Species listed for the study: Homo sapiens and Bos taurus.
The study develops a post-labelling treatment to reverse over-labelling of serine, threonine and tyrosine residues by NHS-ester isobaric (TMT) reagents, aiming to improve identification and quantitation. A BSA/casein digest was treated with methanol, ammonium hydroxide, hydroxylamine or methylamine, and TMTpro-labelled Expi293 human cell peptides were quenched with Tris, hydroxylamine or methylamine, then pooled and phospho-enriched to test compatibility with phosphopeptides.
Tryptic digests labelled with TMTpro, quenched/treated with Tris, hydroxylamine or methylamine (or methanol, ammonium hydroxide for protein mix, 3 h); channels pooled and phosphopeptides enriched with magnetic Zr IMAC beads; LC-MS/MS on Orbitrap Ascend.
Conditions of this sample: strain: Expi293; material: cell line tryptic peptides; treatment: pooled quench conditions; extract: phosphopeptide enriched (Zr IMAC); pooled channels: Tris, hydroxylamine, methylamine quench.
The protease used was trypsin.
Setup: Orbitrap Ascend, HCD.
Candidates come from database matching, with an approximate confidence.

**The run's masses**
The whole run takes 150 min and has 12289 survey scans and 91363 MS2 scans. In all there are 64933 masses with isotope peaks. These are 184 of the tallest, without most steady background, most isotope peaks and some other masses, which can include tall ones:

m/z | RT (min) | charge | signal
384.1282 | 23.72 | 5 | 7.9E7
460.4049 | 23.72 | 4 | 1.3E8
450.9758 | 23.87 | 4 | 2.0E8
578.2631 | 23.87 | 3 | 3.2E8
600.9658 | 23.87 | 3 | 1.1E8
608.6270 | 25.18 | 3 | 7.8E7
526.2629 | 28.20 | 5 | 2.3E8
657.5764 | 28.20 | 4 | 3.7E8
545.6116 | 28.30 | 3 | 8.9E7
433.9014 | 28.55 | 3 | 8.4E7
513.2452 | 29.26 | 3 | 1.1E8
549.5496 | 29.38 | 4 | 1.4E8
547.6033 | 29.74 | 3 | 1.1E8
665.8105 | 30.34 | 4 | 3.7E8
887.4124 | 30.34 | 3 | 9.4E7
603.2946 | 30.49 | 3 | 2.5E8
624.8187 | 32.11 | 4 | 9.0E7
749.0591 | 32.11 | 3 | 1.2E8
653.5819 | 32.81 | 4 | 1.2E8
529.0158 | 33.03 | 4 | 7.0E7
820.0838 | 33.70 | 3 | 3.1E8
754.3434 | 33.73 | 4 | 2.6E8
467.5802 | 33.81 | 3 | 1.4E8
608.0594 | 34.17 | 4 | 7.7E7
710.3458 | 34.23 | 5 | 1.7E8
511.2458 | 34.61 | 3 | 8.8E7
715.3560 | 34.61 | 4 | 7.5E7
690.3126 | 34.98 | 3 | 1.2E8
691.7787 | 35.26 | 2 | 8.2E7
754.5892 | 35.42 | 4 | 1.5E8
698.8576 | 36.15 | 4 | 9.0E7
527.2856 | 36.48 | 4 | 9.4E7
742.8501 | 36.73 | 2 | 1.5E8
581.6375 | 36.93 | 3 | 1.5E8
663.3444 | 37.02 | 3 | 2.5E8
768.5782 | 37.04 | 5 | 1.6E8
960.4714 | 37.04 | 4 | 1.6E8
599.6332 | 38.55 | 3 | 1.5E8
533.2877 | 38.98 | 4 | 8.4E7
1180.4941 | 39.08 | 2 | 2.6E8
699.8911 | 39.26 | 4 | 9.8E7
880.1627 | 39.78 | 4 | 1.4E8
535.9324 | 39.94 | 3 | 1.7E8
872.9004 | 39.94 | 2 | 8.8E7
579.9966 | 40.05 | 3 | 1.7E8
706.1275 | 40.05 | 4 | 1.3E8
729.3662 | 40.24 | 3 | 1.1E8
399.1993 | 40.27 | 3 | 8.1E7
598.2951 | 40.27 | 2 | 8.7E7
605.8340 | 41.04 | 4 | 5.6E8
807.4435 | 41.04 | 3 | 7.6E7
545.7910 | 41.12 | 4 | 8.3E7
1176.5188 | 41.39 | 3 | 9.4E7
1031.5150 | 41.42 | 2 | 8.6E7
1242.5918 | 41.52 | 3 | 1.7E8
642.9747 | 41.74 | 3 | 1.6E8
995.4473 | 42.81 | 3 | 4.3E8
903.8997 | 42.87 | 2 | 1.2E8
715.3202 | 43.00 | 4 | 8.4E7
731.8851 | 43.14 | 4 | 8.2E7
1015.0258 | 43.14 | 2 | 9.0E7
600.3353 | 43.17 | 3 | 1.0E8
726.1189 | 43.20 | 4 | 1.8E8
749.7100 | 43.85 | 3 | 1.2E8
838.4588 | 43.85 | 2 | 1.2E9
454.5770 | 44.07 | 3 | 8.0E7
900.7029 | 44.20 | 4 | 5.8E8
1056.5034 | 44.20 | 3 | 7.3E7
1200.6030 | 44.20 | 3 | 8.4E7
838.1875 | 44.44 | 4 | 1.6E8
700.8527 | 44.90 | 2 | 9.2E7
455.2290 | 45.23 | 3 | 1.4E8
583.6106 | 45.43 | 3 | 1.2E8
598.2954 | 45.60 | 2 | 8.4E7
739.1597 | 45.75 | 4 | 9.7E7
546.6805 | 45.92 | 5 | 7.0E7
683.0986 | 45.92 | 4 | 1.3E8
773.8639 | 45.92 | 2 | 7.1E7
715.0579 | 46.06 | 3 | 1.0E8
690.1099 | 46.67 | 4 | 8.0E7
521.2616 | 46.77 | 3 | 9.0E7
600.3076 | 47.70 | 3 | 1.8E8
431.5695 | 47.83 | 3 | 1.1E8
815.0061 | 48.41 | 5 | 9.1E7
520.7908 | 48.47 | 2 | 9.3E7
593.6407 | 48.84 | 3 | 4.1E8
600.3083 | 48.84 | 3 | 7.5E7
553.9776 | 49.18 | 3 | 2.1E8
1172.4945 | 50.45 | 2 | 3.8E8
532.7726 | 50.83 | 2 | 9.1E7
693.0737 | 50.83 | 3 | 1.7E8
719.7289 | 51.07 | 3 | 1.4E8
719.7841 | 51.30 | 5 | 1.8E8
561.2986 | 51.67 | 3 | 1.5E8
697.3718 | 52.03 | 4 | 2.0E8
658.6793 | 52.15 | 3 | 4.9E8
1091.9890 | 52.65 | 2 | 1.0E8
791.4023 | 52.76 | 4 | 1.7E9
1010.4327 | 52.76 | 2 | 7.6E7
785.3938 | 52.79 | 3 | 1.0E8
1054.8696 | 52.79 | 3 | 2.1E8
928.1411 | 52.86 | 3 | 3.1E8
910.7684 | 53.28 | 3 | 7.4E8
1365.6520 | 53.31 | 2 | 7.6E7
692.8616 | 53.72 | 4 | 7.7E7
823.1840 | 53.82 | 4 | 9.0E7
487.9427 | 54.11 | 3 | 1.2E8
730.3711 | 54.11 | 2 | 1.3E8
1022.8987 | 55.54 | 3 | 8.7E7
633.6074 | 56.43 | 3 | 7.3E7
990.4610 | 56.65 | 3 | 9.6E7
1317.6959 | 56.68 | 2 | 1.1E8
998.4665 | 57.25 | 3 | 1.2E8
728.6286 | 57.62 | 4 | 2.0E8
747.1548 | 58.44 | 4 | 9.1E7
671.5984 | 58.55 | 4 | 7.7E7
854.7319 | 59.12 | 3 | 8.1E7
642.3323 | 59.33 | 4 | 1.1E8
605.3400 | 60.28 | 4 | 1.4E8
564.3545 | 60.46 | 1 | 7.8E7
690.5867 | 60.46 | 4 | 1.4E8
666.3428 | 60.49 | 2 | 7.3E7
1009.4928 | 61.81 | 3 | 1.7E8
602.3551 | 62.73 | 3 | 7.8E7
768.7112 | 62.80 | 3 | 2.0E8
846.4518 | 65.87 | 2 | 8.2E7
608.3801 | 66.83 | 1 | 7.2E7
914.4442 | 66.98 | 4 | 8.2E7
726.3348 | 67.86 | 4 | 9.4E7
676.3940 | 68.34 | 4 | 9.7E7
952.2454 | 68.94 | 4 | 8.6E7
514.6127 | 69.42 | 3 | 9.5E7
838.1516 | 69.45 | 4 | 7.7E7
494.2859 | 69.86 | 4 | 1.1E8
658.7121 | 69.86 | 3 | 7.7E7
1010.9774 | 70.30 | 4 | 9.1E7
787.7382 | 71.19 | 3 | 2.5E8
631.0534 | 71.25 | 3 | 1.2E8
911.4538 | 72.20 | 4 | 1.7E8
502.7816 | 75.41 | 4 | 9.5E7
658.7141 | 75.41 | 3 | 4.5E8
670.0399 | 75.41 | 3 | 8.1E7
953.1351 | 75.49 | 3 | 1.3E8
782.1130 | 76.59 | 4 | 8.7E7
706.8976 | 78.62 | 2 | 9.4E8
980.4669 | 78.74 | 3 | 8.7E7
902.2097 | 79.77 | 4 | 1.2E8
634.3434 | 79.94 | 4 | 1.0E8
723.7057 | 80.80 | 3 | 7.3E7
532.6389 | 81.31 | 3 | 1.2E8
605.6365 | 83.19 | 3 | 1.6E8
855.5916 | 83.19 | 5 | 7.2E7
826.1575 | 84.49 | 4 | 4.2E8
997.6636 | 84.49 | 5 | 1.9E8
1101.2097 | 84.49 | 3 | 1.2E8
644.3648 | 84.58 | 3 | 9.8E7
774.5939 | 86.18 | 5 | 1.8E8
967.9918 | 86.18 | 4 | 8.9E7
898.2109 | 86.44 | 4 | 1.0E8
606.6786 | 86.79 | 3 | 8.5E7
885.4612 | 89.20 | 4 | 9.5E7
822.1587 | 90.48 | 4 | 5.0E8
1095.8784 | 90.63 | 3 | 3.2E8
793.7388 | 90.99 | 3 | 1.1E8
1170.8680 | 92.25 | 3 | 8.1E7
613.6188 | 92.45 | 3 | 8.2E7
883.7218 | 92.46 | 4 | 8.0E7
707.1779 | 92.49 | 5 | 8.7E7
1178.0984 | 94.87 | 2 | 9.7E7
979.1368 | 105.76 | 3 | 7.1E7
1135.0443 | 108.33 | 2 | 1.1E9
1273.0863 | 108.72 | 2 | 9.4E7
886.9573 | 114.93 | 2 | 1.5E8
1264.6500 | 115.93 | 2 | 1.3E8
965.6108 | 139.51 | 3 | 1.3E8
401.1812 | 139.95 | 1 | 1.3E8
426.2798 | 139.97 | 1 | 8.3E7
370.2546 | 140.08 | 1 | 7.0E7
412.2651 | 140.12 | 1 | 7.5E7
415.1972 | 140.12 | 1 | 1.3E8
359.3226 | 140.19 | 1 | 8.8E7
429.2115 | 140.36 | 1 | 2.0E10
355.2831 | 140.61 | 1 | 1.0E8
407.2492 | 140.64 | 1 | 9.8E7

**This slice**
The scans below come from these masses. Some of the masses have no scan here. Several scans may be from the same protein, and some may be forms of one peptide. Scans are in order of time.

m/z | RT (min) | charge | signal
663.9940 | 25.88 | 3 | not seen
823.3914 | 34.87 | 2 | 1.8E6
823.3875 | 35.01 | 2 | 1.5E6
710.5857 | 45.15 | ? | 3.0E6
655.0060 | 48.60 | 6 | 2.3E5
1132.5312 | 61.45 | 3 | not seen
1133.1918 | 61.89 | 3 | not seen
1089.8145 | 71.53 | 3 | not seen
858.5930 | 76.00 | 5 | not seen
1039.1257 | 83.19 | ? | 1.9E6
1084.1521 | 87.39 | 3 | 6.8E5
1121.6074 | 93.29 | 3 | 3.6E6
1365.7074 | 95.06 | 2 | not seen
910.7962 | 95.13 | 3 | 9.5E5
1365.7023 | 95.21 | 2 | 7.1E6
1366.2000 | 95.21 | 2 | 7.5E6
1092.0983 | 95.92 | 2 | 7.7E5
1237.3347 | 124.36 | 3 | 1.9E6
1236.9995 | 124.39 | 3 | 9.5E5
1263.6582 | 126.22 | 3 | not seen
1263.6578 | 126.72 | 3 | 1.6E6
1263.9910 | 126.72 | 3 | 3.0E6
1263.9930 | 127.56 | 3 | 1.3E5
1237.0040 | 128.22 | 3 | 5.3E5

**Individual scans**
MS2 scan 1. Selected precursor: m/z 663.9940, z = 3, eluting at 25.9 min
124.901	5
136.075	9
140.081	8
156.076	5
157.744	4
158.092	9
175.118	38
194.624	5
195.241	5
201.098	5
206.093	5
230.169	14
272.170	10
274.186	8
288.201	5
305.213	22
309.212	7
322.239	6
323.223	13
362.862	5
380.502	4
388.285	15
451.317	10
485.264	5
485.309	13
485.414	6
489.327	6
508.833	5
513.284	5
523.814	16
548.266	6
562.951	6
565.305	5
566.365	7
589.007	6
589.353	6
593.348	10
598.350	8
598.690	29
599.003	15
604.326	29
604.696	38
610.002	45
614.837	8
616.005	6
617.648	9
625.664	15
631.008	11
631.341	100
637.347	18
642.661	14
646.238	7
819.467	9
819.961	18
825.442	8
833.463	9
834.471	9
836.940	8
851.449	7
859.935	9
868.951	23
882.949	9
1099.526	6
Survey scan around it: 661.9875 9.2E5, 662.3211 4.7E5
Assignments: nothing assigned
Top candidate: no confident match

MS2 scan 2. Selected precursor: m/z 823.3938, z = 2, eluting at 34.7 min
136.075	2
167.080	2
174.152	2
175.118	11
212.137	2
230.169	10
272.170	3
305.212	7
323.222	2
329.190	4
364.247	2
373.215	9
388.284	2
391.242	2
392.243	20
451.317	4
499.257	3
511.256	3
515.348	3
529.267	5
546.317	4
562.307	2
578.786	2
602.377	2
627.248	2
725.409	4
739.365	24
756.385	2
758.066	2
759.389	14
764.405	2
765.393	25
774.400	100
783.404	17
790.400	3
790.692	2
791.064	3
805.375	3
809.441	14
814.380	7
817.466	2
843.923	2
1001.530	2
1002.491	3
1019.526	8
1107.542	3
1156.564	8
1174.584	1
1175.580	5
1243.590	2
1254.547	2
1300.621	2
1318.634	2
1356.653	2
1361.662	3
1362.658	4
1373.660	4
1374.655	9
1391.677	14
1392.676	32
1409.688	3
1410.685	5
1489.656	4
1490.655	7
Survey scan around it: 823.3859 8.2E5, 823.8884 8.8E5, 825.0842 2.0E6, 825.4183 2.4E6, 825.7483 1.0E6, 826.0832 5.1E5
Assignments: 175.118 (y1 +R), 272.170 (y2 +P), 329.190 (y3 +G), 739.365 (y7), 1254.547 (y12), 392.243 (b1 +(tmtpro)-S), 546.317 (b3 +PG), 1002.491 (y10-98), 1156.564 (y12-98), 578.786 (y12-98(2+)), 809.441 (b6-98), 364.247 (a1), 774.400 (parent-98(2+)), 814.380 (parent-18(2+)), 305.212 (intact tag)
Top candidate: (tmtpro)-SPGPPS(ph)PPSEGPR (99%)

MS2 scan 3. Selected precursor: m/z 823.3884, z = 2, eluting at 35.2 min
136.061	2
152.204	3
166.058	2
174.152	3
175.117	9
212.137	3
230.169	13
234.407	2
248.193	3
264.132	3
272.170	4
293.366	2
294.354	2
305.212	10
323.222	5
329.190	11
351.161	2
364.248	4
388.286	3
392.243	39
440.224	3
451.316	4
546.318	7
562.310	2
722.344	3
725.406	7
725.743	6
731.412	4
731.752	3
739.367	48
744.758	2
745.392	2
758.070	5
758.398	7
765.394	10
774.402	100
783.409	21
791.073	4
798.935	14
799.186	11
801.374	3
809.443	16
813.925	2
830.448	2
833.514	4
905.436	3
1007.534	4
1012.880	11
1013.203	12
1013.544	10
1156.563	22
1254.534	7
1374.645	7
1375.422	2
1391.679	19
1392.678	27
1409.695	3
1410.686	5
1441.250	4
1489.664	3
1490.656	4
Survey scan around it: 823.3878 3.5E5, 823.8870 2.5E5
The same precursor as scan 2 and at about the same time. Shared peaks include scan 2's b1, b3, y1, y2, y3, y7 and y12.
Assignments: 175.117 (y1 +R), 272.170 (y2 +P), 329.190 (y3 +G), 739.367 (y7), 1254.534 (y12), 392.243 (b1 +(tmtpro)-S), 546.318 (b3 +PG), 440.224 (y4-18), 722.344 (y7-17), 905.436 (y9-98), 1156.563 (y12-98), 809.443 (b6-98), 364.248 (a1), 774.402 (parent-98(2+)), 305.212 (intact tag)
Top candidate: (tmtpro)-SPGPPS(ph)PPSEGPR (99%)

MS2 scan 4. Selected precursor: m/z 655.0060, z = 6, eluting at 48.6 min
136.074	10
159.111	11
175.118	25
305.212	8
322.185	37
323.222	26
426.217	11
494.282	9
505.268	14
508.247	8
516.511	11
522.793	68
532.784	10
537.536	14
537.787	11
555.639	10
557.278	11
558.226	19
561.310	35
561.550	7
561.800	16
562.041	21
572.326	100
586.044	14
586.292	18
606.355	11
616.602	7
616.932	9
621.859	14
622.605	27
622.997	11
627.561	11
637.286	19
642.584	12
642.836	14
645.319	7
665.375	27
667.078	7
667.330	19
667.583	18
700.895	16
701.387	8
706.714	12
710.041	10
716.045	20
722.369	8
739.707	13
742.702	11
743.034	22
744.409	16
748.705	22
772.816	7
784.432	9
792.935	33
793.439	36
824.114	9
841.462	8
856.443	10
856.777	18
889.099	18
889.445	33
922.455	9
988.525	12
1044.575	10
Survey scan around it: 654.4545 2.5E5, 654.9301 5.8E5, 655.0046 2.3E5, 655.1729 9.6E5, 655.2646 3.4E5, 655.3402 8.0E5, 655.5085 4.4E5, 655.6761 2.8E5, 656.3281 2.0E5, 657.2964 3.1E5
Assignments: nothing assigned
Top candidate: not identified

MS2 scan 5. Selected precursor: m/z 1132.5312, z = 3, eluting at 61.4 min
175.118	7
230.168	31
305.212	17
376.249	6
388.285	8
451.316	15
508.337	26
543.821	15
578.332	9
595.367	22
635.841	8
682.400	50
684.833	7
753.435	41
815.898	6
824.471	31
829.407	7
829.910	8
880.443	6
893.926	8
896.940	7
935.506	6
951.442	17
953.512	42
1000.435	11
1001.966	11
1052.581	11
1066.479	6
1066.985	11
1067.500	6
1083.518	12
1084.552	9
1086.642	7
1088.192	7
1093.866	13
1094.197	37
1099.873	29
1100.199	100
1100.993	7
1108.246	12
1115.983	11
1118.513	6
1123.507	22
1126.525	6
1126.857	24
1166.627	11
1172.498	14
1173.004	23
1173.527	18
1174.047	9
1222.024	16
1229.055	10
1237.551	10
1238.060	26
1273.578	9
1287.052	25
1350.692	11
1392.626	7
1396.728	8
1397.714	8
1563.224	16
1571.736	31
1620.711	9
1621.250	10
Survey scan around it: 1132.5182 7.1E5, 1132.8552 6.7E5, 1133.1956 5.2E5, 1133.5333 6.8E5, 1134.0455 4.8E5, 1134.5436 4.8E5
Assignments: 451.316 (y1 +K(tmtpro)), 508.337 (y2 +G), 595.367 (y3 +S), 682.400 (y4 +S), 753.435 (y5 +A), 824.471 (y6 +A), 953.512 (y7 +E), 1052.581 (y8 +V), 1166.627 (y9 +N), 1396.728 (y11 +TE), 1086.642 (b4), 543.821 (b4(2+)), 684.833 (b6(2+) +S(ph)D), 1000.435 (b11(2+)), 1172.498 (b14(2+) +TEN), 1222.024 (b15(2+) +V), 935.506 (y7-18), 578.332 (b5-98(2+)), 635.841 (b6-98(2+)), 829.407 (b9-98(2+)), 893.926 (b10-98(2+)), 951.442 (b11-98(2+)), 1001.966 (b12-98(2+)), 1066.479 (b13-98(2+)), 1123.507 (b14-98(2+)), 1237.551 (b16-98(2+)), 1099.873 (parent-98(3+)), 1126.525 (parent-18(3+)), 1126.857 (parent-17(3+)), 305.212 (intact tag), 829.910 (b9-98(2+) iso1), 1066.985 (b13-98(2+) iso1), 1100.199 (parent-98(3+) iso1), 1173.004 (b14(2+) iso1), 1238.060 (b16-98(2+) iso1)
Top candidate: (tmtpro)-SK(tmtpro)FDS(ph)DEEEEDTENVEAASSGK(tmtpro) (98%)

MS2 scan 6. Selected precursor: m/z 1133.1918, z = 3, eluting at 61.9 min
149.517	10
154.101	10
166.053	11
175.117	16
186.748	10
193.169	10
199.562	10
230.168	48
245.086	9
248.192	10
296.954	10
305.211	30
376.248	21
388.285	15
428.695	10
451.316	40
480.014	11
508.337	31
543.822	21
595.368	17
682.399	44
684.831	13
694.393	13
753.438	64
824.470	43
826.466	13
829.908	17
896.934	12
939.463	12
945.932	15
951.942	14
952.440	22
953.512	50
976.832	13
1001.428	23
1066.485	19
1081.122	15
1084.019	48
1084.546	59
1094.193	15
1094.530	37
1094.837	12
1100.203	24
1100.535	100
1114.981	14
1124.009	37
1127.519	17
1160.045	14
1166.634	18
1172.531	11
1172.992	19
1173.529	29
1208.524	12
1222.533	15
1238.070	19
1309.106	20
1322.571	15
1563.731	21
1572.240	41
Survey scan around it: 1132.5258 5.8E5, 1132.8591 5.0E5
Assignments: 451.316 (y1 +K(tmtpro)), 508.337 (y2 +G), 595.368 (y3 +S), 682.399 (y4 +S), 753.438 (y5 +A), 824.470 (y6 +A), 953.512 (y7 +E), 1166.634 (y9 +NV), 543.822 (b4(2+)), 684.831 (b6(2+) +S(ph)D), 1066.485 (b13-98(2+)), 305.211 (intact tag)
Top candidate: (tmtpro)-SK(tmtpro)FDS(ph)DEEEEDTENVEAASSGK(tmtpro) at M+2 (80%)

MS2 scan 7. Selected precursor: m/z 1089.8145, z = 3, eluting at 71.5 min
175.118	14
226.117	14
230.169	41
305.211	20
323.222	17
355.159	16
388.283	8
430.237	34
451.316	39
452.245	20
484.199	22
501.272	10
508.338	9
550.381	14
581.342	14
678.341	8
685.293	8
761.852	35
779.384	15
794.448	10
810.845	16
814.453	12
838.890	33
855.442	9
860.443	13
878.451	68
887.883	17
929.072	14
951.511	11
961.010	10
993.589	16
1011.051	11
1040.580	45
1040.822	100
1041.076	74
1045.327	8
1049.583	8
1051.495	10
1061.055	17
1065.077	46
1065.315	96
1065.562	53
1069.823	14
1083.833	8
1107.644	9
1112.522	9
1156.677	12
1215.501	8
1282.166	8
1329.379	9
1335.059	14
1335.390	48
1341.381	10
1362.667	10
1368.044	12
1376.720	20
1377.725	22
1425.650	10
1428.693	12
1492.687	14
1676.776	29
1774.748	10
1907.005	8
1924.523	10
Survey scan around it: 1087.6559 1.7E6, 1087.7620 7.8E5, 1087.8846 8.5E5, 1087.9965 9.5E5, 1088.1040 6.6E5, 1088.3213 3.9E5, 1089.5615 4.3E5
Assignments: 175.118 (y1 +R), 430.237 (y4 +PTG), 501.272 (y5 +A), 810.845 (y15(2+)), 1774.748 (y17 +PG), 887.883 (y17(2+)), 452.245 (b1 +(tmtpro)-M(ox)), 678.341 (b3 +PE), 779.384 (b4 +T), 878.451 (b5 +V), 1492.687 (b10), 1215.501 (y12-98), 1425.650 (y14-98), 761.852 (y15-98(2+)), 1676.776 (y17-98), 838.890 (y17-98(2+)), 814.453 (b5-64), 860.443 (b5-18), 1428.693 (b10-64), 355.159 (internal-PQE), 484.199 (internal-PQEE), 305.211 (intact tag)
Top candidate: (tmtpro)-M(ox)PETVPQEEMPGPPLNSES(ph)GEEAPTGR at M+1 (60%) / (tmtpro)-M(ox)PETVPQEEMPGPPLNS(ph)ESGEEAPTGR at M+1 (25%)

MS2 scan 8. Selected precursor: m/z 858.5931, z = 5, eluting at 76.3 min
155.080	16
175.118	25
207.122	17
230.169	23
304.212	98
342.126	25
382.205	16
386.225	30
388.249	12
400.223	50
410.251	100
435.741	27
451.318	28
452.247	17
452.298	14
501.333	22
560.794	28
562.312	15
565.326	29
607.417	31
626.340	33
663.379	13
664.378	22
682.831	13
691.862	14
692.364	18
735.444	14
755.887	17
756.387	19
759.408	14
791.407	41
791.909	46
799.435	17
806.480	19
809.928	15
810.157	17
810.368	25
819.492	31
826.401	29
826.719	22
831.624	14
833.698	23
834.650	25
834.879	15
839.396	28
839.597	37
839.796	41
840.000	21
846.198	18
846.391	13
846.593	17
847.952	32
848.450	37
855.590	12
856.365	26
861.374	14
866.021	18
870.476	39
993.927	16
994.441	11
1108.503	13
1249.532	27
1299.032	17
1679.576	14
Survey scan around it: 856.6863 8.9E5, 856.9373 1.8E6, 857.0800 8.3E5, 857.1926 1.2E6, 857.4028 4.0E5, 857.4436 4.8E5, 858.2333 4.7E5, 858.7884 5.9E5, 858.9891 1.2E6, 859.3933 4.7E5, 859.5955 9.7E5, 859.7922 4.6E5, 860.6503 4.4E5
Assignments: nothing assigned
Top candidate: unknown

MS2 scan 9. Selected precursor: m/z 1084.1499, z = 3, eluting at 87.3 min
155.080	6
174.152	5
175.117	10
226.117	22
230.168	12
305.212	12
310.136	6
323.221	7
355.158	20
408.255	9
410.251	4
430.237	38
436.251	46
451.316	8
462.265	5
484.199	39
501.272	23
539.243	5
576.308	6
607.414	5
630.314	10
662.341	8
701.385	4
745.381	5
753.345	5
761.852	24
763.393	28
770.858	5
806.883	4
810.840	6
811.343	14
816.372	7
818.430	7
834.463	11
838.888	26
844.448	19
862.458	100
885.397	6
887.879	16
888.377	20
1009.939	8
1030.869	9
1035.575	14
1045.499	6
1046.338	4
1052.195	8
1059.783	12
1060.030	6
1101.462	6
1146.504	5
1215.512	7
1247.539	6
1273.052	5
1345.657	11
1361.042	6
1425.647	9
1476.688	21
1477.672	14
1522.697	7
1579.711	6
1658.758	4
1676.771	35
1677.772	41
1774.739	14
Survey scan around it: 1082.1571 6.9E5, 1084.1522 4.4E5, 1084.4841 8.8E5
Assignments: 175.117 (y1 +R), 430.237 (y4 +PTG), 501.272 (y5 +A), 630.314 (y6 +E), 816.372 (y8 +GE), 810.840 (y15(2+)), 1774.739 (y17 +PG), 887.879 (y17(2+)), 436.251 (b1 +(tmtpro)-M), 662.341 (b3 +PE), 763.393 (b4 +T), 862.458 (b5 +V), 1345.657 (b9), 1476.688 (b10 +M), 885.397 (y9-98), 1101.462 (y11-98), 1215.512 (y12-98), 1425.647 (y14-98), 1522.697 (y15-98), 761.852 (y15-98(2+)), 1579.711 (y16-98), 1676.771 (y17-98), 838.888 (y17-98(2+)), 745.381 (b4-18), 844.448 (b5-18), 408.255 (a1), 834.463 (a5), 155.080 (internal-PG), 226.117 (internal-PQ), 355.158 (internal-PQE), 462.265 (internal-PGPPL), 484.199 (internal-PQEE), 576.308 (internal-PGPPLN), 305.212 (intact tag), 888.377 (y17(2+) iso1), 1677.772 (y17-98 iso1)
Top candidate: (tmtpro)-MPETVPQEEMPGPPLNSES(ph)GEEAPTGR (90%) / (tmtpro)-MPETVPQEEMPGPPLNS(ph)ESGEEAPTGR (5%)

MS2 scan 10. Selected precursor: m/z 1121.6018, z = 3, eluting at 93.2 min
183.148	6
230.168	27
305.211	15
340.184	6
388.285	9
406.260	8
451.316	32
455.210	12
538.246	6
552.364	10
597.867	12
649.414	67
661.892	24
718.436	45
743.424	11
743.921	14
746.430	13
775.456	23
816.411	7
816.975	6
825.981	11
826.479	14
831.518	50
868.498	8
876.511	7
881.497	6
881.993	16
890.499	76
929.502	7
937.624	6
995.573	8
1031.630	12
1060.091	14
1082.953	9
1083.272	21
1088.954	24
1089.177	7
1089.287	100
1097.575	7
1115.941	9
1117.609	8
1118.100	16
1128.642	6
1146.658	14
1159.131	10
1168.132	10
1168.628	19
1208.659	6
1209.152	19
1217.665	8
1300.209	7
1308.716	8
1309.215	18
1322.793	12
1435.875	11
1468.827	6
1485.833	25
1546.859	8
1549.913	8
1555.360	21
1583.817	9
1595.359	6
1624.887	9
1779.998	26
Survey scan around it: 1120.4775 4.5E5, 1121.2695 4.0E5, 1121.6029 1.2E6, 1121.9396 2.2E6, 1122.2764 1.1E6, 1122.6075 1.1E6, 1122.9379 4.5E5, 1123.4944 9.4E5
Assignments: 451.316 (y1 +K(tmtpro)), 552.364 (y2 +T), 649.414 (y3 +P), 816.411 (y4 +S(ph)), 929.502 (y5 +L), 1583.817 (y11), 406.260 (b1 +(tmtpro)-T), 937.624 (b3 +VK(tmtpro)), 597.867 (b5(2+) +QE), 1322.793 (b6 +Q), 661.892 (b6(2+)), 1435.875 (b7 +I), 718.436 (b7(2+)), 1549.913 (b8 +N), 775.456 (b8(2+)), 825.981 (b9(2+) +T), 1779.998 (b10 +E), 890.499 (b10(2+)), 995.573 (b12(2+) +PL), 1060.091 (b13(2+) +E), 1117.609 (b14(2+) +D), 1168.132 (b15(2+) +T), 1217.665 (b16(2+) +V), 831.518 (y5-98), 1031.630 (y7-98), 1146.658 (y8-98), 1485.833 (y11-98), 743.424 (y11-98(2+)), 816.975 (b9-18(2+)), 881.497 (b10-18(2+)), 881.993 (b10-17(2+)), 1159.131 (b15-18(2+)), 1208.659 (b16-18(2+)), 1209.152 (b16-17(2+)), 1308.716 (b18-98(2+)), 1088.954 (parent-98(3+)), 1115.941 (parent-17(3+)), 340.184 (internal-EPL), 455.210 (internal-PLED), 305.211 (intact tag), 743.921 (y11-98(2+) iso1), 826.479 (b9(2+) iso1), 1168.628 (b15(2+) iso1), 1309.215 (b18-98(2+) iso1)
Top candidate: (tmtpro)-TVK(tmtpro)QEQINTEPLEDTVLS(ph)PTK(tmtpro) (99%)

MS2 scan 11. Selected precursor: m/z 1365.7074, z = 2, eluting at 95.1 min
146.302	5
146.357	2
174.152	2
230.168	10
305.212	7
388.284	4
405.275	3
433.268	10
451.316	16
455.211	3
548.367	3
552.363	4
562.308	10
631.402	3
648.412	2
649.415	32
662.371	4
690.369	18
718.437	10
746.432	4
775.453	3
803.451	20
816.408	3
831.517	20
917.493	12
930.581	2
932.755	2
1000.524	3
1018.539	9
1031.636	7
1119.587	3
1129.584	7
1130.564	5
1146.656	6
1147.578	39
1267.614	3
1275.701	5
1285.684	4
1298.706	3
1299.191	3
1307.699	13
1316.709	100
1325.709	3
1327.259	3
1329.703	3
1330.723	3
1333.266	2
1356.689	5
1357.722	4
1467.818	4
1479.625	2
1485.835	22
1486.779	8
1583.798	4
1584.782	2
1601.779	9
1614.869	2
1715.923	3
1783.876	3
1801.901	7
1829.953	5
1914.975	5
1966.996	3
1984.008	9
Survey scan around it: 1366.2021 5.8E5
Compared with scan 10, this peptide measures about 632.38 Da lighter. Recurring here: scan 10's y1, y2, y3, y4 and y11.
Assignments: 451.316 (y1 +K(tmtpro)), 552.363 (y2 +T), 649.415 (y3 +P), 816.408 (y4 +S(ph)), 1583.798 (y11), 433.268 (b1 +(tmtpro)-Q), 562.308 (b2 +E), 690.369 (b3 +Q), 803.451 (b4 +I), 917.493 (b5 +N), 1018.539 (b6 +T), 1147.578 (b7 +E), 1357.722 (b9 +PL), 1601.779 (b11 +ED), 1801.901 (b13 +TV), 1914.975 (b14 +L), 631.402 (y3-18), 718.437 (y4-98), 831.517 (y5-98), 930.581 (y6-98), 1031.636 (y7-98), 1146.656 (y8-98), 1275.701 (y9-98), 1485.835 (y11-98), 1614.869 (y12-98), 1715.923 (y13-98), 1829.953 (y14-98), 1000.524 (b6-18), 1129.584 (b7-18), 1130.564 (b7-17), 1783.876 (b13-18), 1984.008 (b15-98), 405.275 (a1), 662.371 (a3), 775.453 (a4), 1119.587 (a7), 1316.709 (parent-98(2+)), 1356.689 (parent-18(2+)), 455.211 (internal-PLED), 305.212 (intact tag)
Top candidate: (tmtpro)-QEQINTEPLEDTVLS(ph)PTK(tmtpro) (99%)

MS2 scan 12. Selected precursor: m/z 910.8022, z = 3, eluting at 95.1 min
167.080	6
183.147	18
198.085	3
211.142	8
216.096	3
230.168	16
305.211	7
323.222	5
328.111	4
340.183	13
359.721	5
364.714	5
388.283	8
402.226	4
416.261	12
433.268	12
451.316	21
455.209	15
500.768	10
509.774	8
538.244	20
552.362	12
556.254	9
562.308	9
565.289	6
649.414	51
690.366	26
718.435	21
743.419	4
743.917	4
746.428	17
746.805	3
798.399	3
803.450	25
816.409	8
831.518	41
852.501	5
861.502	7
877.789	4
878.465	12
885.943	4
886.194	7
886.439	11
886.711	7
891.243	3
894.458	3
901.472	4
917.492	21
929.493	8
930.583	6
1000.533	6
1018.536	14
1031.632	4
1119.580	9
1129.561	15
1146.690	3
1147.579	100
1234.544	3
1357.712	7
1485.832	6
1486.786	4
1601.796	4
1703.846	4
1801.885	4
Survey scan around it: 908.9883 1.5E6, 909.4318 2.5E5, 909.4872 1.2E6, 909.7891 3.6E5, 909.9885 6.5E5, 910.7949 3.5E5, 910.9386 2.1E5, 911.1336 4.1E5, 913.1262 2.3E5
Same neutral mass as scan 11, at another charge and at about the same time. Recurring here: that scan's b6, b7, b9, b13, y1, y2, y3 and y4.
Assignments: 451.316 (y1 +K(tmtpro)), 552.362 (y2 +T), 649.414 (y3 +P), 816.409 (y4 +S(ph)), 929.493 (y5 +L), 433.268 (b1 +(tmtpro)-Q), 562.308 (b2 +E), 690.366 (b3 +Q), 803.450 (b4 +I), 917.492 (b5 +N), 1018.536 (b6 +T), 1147.579 (b7 +E), 1357.712 (b9 +PL), 1801.885 (b13), 718.435 (y4-98), 798.399 (y4-18), 359.721 (y4-98(2+)), 831.518 (y5-98), 416.261 (y5-98(2+)), 930.583 (y6-98), 1031.632 (y7-98), 1485.832 (y11-98), 743.419 (y11-98(2+)), 1000.533 (b6-18), 1129.561 (b7-18), 1119.580 (a7), 183.147 (internal-PL-28), 198.085 (internal-NT-18), 211.142 (internal-PL), 216.096 (internal-NT), 340.183 (internal-EPL), 455.209 (internal-PLED), 556.254 (internal-PLEDT), 305.211 (intact tag), 743.917 (y11-98(2+) iso1)
Top candidate: (tmtpro)-QEQINTEPLEDTVLS(ph)PTK(tmtpro) (99%)

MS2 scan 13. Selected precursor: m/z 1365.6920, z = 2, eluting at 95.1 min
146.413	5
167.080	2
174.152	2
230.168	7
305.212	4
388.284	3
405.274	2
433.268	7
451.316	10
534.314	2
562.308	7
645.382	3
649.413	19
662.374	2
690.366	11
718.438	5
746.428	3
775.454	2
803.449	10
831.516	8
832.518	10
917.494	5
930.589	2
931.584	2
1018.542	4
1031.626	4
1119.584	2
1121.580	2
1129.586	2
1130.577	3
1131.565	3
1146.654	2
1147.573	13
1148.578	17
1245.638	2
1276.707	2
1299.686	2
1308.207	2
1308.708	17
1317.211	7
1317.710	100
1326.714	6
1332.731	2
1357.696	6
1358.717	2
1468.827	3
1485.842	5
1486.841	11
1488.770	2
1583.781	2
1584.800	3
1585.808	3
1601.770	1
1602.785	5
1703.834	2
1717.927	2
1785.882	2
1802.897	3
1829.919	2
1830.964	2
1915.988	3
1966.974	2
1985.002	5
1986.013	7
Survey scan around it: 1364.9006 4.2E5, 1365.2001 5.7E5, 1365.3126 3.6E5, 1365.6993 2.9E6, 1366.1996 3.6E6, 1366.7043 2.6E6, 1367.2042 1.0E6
The same neutral mass as scan 12, in a different charge state and at about the same time. The peaks in common include scan 12's b3, b4, b5, b6, b7, b9, y1 and y3.
Assignments: 451.316 (y1 +K(tmtpro)), 649.413 (y3 +PT), 433.268 (b1 +(tmtpro)-Q), 562.308 (b2 +E), 690.366 (b3 +Q), 803.449 (b4 +I), 917.494 (b5 +N), 1018.542 (b6 +T), 1147.573 (b7 +E), 1357.696 (b9 +PL), 1601.770 (b11 +ED), 718.438 (y4-98), 831.516 (y5-98), 930.589 (y6-98), 1031.626 (y7-98), 1146.654 (y8-98), 1485.842 (y11-98), 1583.781 (b11-18), 405.274 (a1), 534.314 (a2), 662.374 (a3), 775.454 (a4), 1119.584 (a7), 305.212 (intact tag), 931.584 (y6-98 iso1), 1148.578 (b7 iso1)
Top candidate: (tmtpro)-QEQINTEPLEDTVLS(ph)PTK(tmtpro) (99%)

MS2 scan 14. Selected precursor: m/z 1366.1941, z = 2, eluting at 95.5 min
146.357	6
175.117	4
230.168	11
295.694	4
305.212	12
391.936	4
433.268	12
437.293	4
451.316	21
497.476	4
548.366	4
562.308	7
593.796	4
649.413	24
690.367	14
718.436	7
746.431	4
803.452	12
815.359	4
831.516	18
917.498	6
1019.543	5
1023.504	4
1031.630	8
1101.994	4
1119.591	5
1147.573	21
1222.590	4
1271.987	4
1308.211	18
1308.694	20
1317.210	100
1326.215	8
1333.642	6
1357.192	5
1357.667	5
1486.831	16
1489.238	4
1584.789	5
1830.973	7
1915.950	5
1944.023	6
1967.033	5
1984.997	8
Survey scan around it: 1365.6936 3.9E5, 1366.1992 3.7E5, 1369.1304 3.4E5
Assignments: 451.316 (y1 +K(tmtpro)), 649.413 (y3 +PT), 433.268 (b1 +(tmtpro)-Q), 562.308 (b2 +E), 690.367 (b3 +Q), 803.452 (b4 +I), 917.498 (b5 +N), 1147.573 (b7 +TE), 718.436 (y4-98), 831.516 (y5-98), 1031.630 (y7-98), 1119.591 (a7), 1357.192 (parent-17(2+)), 305.212 (intact tag)
Top candidate: (tmtpro)-QEQINTEPLEDTVLS(ph)PTK(tmtpro) at M+1 (95%)

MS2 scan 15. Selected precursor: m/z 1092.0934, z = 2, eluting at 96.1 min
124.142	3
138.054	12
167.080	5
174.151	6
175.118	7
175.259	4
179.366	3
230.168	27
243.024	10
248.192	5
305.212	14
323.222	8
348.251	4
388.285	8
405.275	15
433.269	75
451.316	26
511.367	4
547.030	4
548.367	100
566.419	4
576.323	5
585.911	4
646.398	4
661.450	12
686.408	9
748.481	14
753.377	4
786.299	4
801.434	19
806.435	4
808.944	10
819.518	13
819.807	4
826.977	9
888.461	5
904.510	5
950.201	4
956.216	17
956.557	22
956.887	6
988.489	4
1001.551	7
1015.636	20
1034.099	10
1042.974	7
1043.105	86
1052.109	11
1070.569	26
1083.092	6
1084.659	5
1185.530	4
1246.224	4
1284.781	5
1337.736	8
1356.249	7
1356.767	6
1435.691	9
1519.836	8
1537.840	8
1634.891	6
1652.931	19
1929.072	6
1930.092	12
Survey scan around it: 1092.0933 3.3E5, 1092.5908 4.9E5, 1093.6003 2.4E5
Assignments: 451.316 (y1 +K(tmtpro)), 548.367 (y2 +P), 661.450 (y3 +L), 748.481 (y4 +S), 819.518 (y5 +A), 1015.636 (y7 +PV), 433.269 (b1 +(tmtpro)-Q), 686.408 (b4 +PGV), 801.434 (b5 +D), 888.461 (b6 +S), 1001.551 (b7 +L), 1435.691 (b11), 1084.659 (y8-98), 1284.781 (y10-98), 1652.931 (y14-98), 826.977 (y14-98(2+)), 1070.569 (b8-98), 1337.736 (b11-98), 1537.840 (b13-98), 1634.891 (b14-98), 405.275 (a1), 1043.105 (parent-98(2+)), 1083.092 (parent-18(2+)), 305.212 (intact tag)
Top candidate: (tmtpro)-QPGVDSLS(ph)PVASLPK(tmtpro) (99%)

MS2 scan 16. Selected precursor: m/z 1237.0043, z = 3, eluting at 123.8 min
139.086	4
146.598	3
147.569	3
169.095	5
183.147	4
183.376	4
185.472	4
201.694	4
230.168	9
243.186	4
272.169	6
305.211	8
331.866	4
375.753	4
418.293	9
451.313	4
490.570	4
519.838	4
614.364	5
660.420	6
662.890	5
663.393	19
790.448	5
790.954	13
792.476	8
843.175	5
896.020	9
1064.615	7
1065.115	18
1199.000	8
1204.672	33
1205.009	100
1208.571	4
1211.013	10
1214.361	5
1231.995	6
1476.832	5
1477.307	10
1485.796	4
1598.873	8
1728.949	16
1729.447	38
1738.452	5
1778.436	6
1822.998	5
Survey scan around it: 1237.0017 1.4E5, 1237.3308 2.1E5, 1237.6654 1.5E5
Assignments: 272.169 (y2 +PR), 792.476 (y7), 614.364 (y11(2+)), 662.890 (y12(2+) +P), 790.448 (y15(2+) +PAS), 1064.615 (y20(2+)), 418.293 (b1 +(tmtpro)-I), 660.420 (b3 +LE), 305.211 (intact tag)
Top candidate: (tmtpro)-ILEGPQQSLSGS(ph)PLQPIPASPPPQIPPGLRPR (60%) / (tmtpro)-ILEGPQQS(ph)LSGSPLQPIPASPPPQIPPGLRPR (15%) / (tmtpro)-ILEGPQQSLS(ph)GSPLQPIPASPPPQIPPGLRPR (10%)

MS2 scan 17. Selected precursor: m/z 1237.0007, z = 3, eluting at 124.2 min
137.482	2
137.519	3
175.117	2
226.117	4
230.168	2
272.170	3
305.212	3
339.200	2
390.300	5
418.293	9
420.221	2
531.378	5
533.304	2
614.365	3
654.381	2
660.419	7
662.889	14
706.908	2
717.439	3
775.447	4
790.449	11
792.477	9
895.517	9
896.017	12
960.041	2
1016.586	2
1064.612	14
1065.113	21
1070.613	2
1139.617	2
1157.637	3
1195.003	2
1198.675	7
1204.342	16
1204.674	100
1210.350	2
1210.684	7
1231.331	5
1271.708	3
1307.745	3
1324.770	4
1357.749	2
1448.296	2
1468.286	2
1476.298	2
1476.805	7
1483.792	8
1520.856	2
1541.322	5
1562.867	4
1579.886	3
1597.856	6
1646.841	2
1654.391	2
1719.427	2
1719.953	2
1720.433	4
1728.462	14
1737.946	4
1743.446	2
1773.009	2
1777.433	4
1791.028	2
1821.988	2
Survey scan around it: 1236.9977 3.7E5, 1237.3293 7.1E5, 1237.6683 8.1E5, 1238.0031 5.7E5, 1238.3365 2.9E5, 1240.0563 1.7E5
Assignments: 175.117 (y1 +R), 272.170 (y2 +P), 792.477 (y7), 614.365 (y11(2+)), 1324.770 (y12 +P), 662.889 (y12(2+)), 1579.886 (y15 +PAS), 790.449 (y15(2+)), 895.517 (y17(2+) +PI), 1064.612 (y20(2+) +PLQ), 418.293 (b1 +(tmtpro)-I), 531.378 (b2 +L), 660.419 (b3 +E), 717.439 (b4 +G), 1070.613 (b7 +PQQ), 1157.637 (b8 +S), 1357.749 (b10 +LS), 775.447 (y7-17), 1016.586 (y9-17), 1210.684 (y11-17), 1307.745 (y12-17), 654.381 (y12-17(2+)), 1562.867 (y15-17), 1773.009 (y17-17), 1476.298 (y29-98(2+)), 1139.617 (b8-18), 1483.792 (b12-98), 1821.988 (b15-98), 390.300 (a1), 1204.342 (parent-98(3+)), 1231.331 (parent-17(3+)), 226.117 (internal-PQ), 339.200 (internal-PLQ), 420.221 (internal-PPPQ), 533.304 (internal-PPPQI), 305.212 (intact tag), 896.017 (y17(2+) iso1), 1065.113 (y20(2+) iso1), 1476.805 (y29-98(2+) iso1)
Top candidate: (tmtpro)-ILEGPQQSLSGS(ph)PLQPIPASPPPQIPPGLRPR (90%)

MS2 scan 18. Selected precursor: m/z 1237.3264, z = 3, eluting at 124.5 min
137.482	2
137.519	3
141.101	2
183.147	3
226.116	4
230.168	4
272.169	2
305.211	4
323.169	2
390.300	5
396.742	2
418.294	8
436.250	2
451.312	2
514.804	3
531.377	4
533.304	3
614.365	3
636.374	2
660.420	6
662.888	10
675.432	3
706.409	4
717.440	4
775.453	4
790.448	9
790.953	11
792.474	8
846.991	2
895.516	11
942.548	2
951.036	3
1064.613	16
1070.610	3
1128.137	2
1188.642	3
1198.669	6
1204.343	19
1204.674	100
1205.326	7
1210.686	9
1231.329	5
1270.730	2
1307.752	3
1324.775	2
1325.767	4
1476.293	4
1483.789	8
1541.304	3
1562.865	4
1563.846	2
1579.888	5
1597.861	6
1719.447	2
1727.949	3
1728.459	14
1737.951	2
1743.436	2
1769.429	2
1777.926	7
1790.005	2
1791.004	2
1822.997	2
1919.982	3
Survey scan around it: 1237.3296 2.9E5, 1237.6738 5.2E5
Assignments: 272.169 (y2 +PR), 792.474 (y7), 396.742 (y7(2+)), 614.365 (y11(2+)), 1324.775 (y12 +P), 662.888 (y12(2+)), 706.409 (y13(2+) +S), 1579.888 (y15 +PA), 790.448 (y15(2+)), 846.991 (y16(2+) +I), 1790.005 (y17 +P), 895.516 (y17(2+)), 1064.613 (y20(2+) +PLQ), 418.294 (b1 +(tmtpro)-I), 531.377 (b2 +L), 660.420 (b3 +E), 717.440 (b4 +G), 942.548 (b6 +PQ), 1070.610 (b7 +Q), 1270.730 (b9 +SL), 1919.982 (b15), 775.453 (y7-17), 1210.686 (y11-17), 1307.752 (y12-17), 1562.865 (y15-17), 951.036 (y18-17(2+)), 1476.293 (y29-98(2+)), 1483.789 (b12-98), 390.300 (a1), 1204.343 (parent-98(3+)), 1231.329 (parent-17(3+)), 226.116 (internal-PQ), 323.169 (internal-PPQ), 436.250 (internal-PLQP), 533.304 (internal-PPPQI), 305.211 (intact tag), 790.953 (y15(2+) iso1), 1204.674 (parent-98(3+) iso1), 1325.767 (y12 iso1), 1791.004 (y17 iso1)
Top candidate: (tmtpro)-ILEGPQQSLSGS(ph)PLQPIPASPPPQIPPGLRPR at M+1 (90%) / (tmtpro)-ILEGPQQSLS(ph)GSPLQPIPASPPPQIPPGLRPR at M+1 (5%)

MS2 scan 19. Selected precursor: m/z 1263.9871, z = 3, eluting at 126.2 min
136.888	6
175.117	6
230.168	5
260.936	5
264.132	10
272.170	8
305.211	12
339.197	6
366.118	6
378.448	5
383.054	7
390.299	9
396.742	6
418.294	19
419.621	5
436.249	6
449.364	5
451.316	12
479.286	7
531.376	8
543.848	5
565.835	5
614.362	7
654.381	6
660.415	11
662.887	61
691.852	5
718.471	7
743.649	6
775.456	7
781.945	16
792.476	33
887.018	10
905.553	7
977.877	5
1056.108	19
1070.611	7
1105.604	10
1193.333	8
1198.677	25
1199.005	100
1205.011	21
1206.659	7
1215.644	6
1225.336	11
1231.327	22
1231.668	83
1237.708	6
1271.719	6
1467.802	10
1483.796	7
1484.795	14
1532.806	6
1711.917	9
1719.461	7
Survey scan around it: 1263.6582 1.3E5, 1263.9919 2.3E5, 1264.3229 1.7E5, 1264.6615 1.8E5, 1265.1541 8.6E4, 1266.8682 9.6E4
Assignments: 175.117 (y1 +R), 272.170 (y2 +P), 792.476 (y7), 396.742 (y7(2+)), 905.553 (y8 +I), 565.835 (y10(2+) +PQ), 614.362 (y11(2+) +P), 662.887 (y12(2+) +P), 418.294 (b1 +(tmtpro)-I), 531.376 (b2 +L), 660.415 (b3 +E), 1070.611 (b7), 775.456 (y7-17), 654.381 (y12-17(2+)), 1483.796 (b12-98), 390.299 (a1), 339.197 (internal-PLQ), 436.249 (internal-PLQP), 305.211 (intact tag), 1484.795 (b12-98 iso1)
Top candidate: (tmtpro)-ILEGPQQSLSGS(ph)PLQPIPAS(ph)PPPQIPPGLRPR at M+1 (55%) / (tmtpro)-ILEGPQQS(ph)LSGSPLQPIPAS(ph)PPPQIPPGLRPR at M+1 (20%) / (tmtpro)-ILEGPQQSLS(ph)GSPLQPIPAS(ph)PPPQIPPGLRPR at M+1 (10%)

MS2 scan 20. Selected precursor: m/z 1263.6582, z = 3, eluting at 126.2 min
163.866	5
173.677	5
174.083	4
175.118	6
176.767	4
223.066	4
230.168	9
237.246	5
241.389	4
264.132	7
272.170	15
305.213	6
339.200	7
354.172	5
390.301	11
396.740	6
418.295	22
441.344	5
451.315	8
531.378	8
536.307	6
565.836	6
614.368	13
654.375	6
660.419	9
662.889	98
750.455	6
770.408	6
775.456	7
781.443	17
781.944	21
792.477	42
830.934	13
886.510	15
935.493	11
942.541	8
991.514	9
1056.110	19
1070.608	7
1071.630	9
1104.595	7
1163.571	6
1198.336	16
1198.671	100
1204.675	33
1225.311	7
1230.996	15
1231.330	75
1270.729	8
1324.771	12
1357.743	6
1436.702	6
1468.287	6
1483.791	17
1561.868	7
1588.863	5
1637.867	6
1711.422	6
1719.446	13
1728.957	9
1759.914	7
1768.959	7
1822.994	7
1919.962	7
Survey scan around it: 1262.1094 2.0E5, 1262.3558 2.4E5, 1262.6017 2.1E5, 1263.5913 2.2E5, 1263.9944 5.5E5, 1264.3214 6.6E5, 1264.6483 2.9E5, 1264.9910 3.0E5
Relative to scan 17, the neutral mass is about 79.97 Da heavier. Recurring here: scan 17's b7, b10, y1, y2, y7, y11(2+), y12 and y12(2+). Shifted by that mass, divided by the ion's charge: that scan's y17(2+) to 935.493, y20(2+) to 1104.595.
Assignments: 175.118 (y1 +R), 272.170 (y2 +P), 792.477 (y7), 396.740 (y7(2+)), 565.836 (y10(2+) +PQI), 614.368 (y11(2+) +P), 1324.771 (y12 +P), 662.889 (y12(2+)), 935.493 (y17(2+)), 1104.595 (y20(2+) +PLQ), 418.295 (b1 +(tmtpro)-I), 531.378 (b2 +L), 660.419 (b3 +E), 942.541 (b6 +GPQ), 1070.608 (b7 +Q), 1270.729 (b9 +SL), 1357.743 (b10 +S), 1919.962 (b15), 775.456 (y7-17), 654.375 (y12-17(2+)), 1561.868 (y15-98), 781.443 (y15-98(2+)), 886.510 (y17-98(2+)), 1483.791 (b12-98), 390.301 (a1), 1230.996 (parent-98(3+)), 339.200 (internal-PLQ), 354.172 (internal-PQQ), 305.213 (intact tag), 781.944 (y15-98(2+) iso1)
Top candidate: (tmtpro)-ILEGPQQSLSGS(ph)PLQPIPAS(ph)PPPQIPPGLRPR (95%)

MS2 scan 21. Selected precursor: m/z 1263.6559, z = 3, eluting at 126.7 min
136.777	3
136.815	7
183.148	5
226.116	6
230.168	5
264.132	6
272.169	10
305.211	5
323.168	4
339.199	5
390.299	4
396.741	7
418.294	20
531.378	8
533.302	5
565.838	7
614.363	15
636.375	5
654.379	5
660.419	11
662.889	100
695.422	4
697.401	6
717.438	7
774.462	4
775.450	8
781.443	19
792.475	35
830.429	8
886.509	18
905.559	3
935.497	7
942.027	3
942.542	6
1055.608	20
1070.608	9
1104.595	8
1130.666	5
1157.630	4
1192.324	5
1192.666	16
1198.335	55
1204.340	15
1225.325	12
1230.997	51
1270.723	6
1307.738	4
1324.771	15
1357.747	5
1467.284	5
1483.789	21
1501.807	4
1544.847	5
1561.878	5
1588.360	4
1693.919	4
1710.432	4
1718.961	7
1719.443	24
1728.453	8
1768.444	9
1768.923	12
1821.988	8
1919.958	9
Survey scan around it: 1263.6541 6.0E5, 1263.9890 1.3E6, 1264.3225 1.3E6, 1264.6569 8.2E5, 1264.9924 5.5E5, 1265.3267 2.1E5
Same precursor as scan 20 and at about the same time. Recurring here: scan 20's y7, y7(2+), y10(2+), y11(2+), y12, y12(2+), y17(2+) and y20(2+).
Assignments: 272.169 (y2 +PR), 695.422 (y6), 792.475 (y7 +P), 396.741 (y7(2+)), 905.559 (y8 +I), 1130.666 (y10 +PQ), 565.838 (y10(2+)), 614.363 (y11(2+) +P), 1324.771 (y12 +P), 662.889 (y12(2+)), 830.429 (y15(2+) +PAS(ph)), 935.497 (y17(2+) +PI), 1104.595 (y20(2+) +PLQ), 418.294 (b1 +(tmtpro)-I), 531.378 (b2 +L), 660.419 (b3 +E), 717.438 (b4 +G), 942.542 (b6 +PQ), 1070.608 (b7 +Q), 1157.630 (b8 +S), 1270.723 (b9 +L), 1357.747 (b10 +S), 1919.958 (b15), 775.450 (y7-17), 1307.738 (y12-17), 654.379 (y12-17(2+)), 697.401 (y13-98(2+)), 1561.878 (y15-98), 781.443 (y15-98(2+)), 886.509 (y17-98(2+)), 1055.608 (y20-98(2+)), 1483.789 (b12-98), 1693.919 (b14-98), 1821.988 (b15-98), 390.299 (a1), 1230.997 (parent-98(3+)), 226.116 (internal-PQ), 323.168 (internal-PPQ), 339.199 (internal-PLQ), 533.302 (internal-PPPQI), 305.211 (intact tag)
Top candidate: (tmtpro)-ILEGPQQSLSGS(ph)PLQPIPAS(ph)PPPQIPPGLRPR (98%)

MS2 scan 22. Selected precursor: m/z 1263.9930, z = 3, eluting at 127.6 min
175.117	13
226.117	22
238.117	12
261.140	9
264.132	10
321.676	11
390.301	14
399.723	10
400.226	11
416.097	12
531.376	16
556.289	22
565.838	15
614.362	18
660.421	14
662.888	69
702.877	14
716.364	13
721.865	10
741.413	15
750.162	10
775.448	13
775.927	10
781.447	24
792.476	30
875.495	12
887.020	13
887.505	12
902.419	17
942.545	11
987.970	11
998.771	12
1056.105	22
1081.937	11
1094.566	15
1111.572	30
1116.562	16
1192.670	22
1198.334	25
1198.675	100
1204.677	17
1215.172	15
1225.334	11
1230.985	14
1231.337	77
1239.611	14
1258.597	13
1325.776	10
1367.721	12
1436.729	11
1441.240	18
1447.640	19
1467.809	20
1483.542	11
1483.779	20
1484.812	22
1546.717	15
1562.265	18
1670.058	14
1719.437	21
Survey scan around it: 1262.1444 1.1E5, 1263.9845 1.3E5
Assignments: 175.117 (y1 +R), 792.476 (y7), 565.838 (y10(2+) +PQI), 614.362 (y11(2+) +P), 662.888 (y12(2+) +P), 531.376 (b2 +(tmtpro)-IL), 660.421 (b3 +E), 942.545 (b6 +GPQ), 775.448 (y7-17), 781.447 (y15-98(2+)), 1483.779 (b12-98), 390.301 (a1), 1230.985 (parent-98(3+))
Top candidate: (tmtpro)-ILEGPQQSLSGS(ph)PLQPIPAS(ph)PPPQIPPGLRPR at M+1 (50%) / (tmtpro)-ILEGPQQS(ph)LSGSPLQPIPAS(ph)PPPQIPPGLRPR at M+1 (25%) / (tmtpro)-ILEGPQQSLS(ph)GSPLQPIPAS(ph)PPPQIPPGLRPR at M+1 (10%)

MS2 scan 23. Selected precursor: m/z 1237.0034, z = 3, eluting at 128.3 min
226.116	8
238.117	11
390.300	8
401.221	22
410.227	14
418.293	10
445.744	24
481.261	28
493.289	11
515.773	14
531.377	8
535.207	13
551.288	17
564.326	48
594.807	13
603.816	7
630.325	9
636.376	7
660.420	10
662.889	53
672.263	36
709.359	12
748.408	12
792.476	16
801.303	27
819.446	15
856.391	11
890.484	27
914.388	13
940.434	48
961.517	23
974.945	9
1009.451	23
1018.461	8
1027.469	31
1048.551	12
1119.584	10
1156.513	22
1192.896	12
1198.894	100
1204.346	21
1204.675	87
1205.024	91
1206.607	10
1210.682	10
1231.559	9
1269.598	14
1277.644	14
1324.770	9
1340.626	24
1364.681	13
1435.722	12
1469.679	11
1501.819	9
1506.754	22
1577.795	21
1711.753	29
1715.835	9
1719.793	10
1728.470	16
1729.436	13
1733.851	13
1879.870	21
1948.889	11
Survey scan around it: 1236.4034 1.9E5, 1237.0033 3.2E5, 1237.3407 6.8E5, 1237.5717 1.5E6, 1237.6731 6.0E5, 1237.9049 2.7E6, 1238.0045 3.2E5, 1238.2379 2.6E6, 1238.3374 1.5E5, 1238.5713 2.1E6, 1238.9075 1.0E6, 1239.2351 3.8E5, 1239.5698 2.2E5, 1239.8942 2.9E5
Same precursor as scan 17, but 4 min later. A modification may sit on another residue here, which would move the fragments between the two sites. The peaks in common include scan 17's b1, b2, b3, y7, y12 and y12(2+).
Assignments: 792.476 (y7), 1324.770 (y12), 662.889 (y12(2+)), 418.293 (b1 +(tmtpro)-I), 531.377 (b2 +L), 660.420 (b3 +E), 1210.682 (y11-17), 390.300 (a1), 1204.346 (parent-98(3+))
Top candidate: (tmtpro)-ILEGPQQSLSGSPLQPIPAS(ph)PPPQIPPGLRPR (50%)

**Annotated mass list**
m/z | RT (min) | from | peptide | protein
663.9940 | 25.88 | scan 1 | unassigned | -
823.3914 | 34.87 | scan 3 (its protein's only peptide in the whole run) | (tmtpro)-SPGPPS(ph)PPSEGPR | ESPNL (rests on one peptide)
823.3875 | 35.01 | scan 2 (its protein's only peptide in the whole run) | (tmtpro)-SPGPPS(ph)PPSEGPR | ESPNL (rests on one peptide)
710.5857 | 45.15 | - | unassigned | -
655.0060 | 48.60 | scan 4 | unassigned | -
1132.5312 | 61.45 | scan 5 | (tmtpro)-SK(tmtpro)FDS(ph)DEEEEDTENVEAASSGK(tmtpro) | PNISR
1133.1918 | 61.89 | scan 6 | (tmtpro)-SK(tmtpro)FDS(ph)DEEEEDTENVEAASSGK(tmtpro) at M+2 (uncertain) | PNISR, if the peptide is right
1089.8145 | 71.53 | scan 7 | (tmtpro)-M(ox)PETVPQEEMPGPPLNSES(ph)GEEAPTGR at M+1 (site uncertain) | POLR1G
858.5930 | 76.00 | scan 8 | unassigned | -
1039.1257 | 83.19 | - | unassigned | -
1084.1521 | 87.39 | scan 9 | (tmtpro)-MPETVPQEEMPGPPLNSES(ph)GEEAPTGR (site uncertain) | POLR1G
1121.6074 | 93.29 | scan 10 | (tmtpro)-TVK(tmtpro)QEQINTEPLEDTVLS(ph)PTK(tmtpro) | POLR1G
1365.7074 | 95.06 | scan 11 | (tmtpro)-QEQINTEPLEDTVLS(ph)PTK(tmtpro) | POLR1G
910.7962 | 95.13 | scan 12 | (tmtpro)-QEQINTEPLEDTVLS(ph)PTK(tmtpro) | POLR1G
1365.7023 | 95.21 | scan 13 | (tmtpro)-QEQINTEPLEDTVLS(ph)PTK(tmtpro) | POLR1G
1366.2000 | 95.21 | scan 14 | (tmtpro)-QEQINTEPLEDTVLS(ph)PTK(tmtpro) at M+1 | POLR1G
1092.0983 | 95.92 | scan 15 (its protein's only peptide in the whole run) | (tmtpro)-QPGVDSLS(ph)PVASLPK(tmtpro) | ZMYM2 (or a close relative) (rests on one peptide)
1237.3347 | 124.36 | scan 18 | (tmtpro)-ILEGPQQSLSGS(ph)PLQPIPASPPPQIPPGLRPR at M+1 (site uncertain) | POLR1G
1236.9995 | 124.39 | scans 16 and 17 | (tmtpro)-ILEGPQQSLSGS(ph)PLQPIPASPPPQIPPGLRPR | POLR1G
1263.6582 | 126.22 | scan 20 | (tmtpro)-ILEGPQQSLSGS(ph)PLQPIPAS(ph)PPPQIPPGLRPR | POLR1G
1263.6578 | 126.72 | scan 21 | (tmtpro)-ILEGPQQSLSGS(ph)PLQPIPAS(ph)PPPQIPPGLRPR | POLR1G
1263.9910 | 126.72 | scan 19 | (tmtpro)-ILEGPQQSLSGS(ph)PLQPIPAS(ph)PPPQIPPGLRPR at M+1 (site uncertain) | POLR1G
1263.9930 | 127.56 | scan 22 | (tmtpro)-ILEGPQQSLSGS(ph)PLQPIPAS(ph)PPPQIPPGLRPR at M+1 (site uncertain) | POLR1G
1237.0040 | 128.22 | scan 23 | (tmtpro)-ILEGPQQSLSGSPLQPIPAS(ph)PPPQIPPGLRPR (uncertain) | POLR1G, if the peptide is right

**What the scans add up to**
- Scans 7, 9, 10, 11, 12, 13, 14, 16, 17, 18, 19, 20, 21 and 22: 4 peptides of DNA-directed RNA polymerase I subunit RPA34 (POLR1G, O15446). These scans cover residues 117-148, 268-288 and 472-498 of its 510 residues. Scan 23 may belong here too.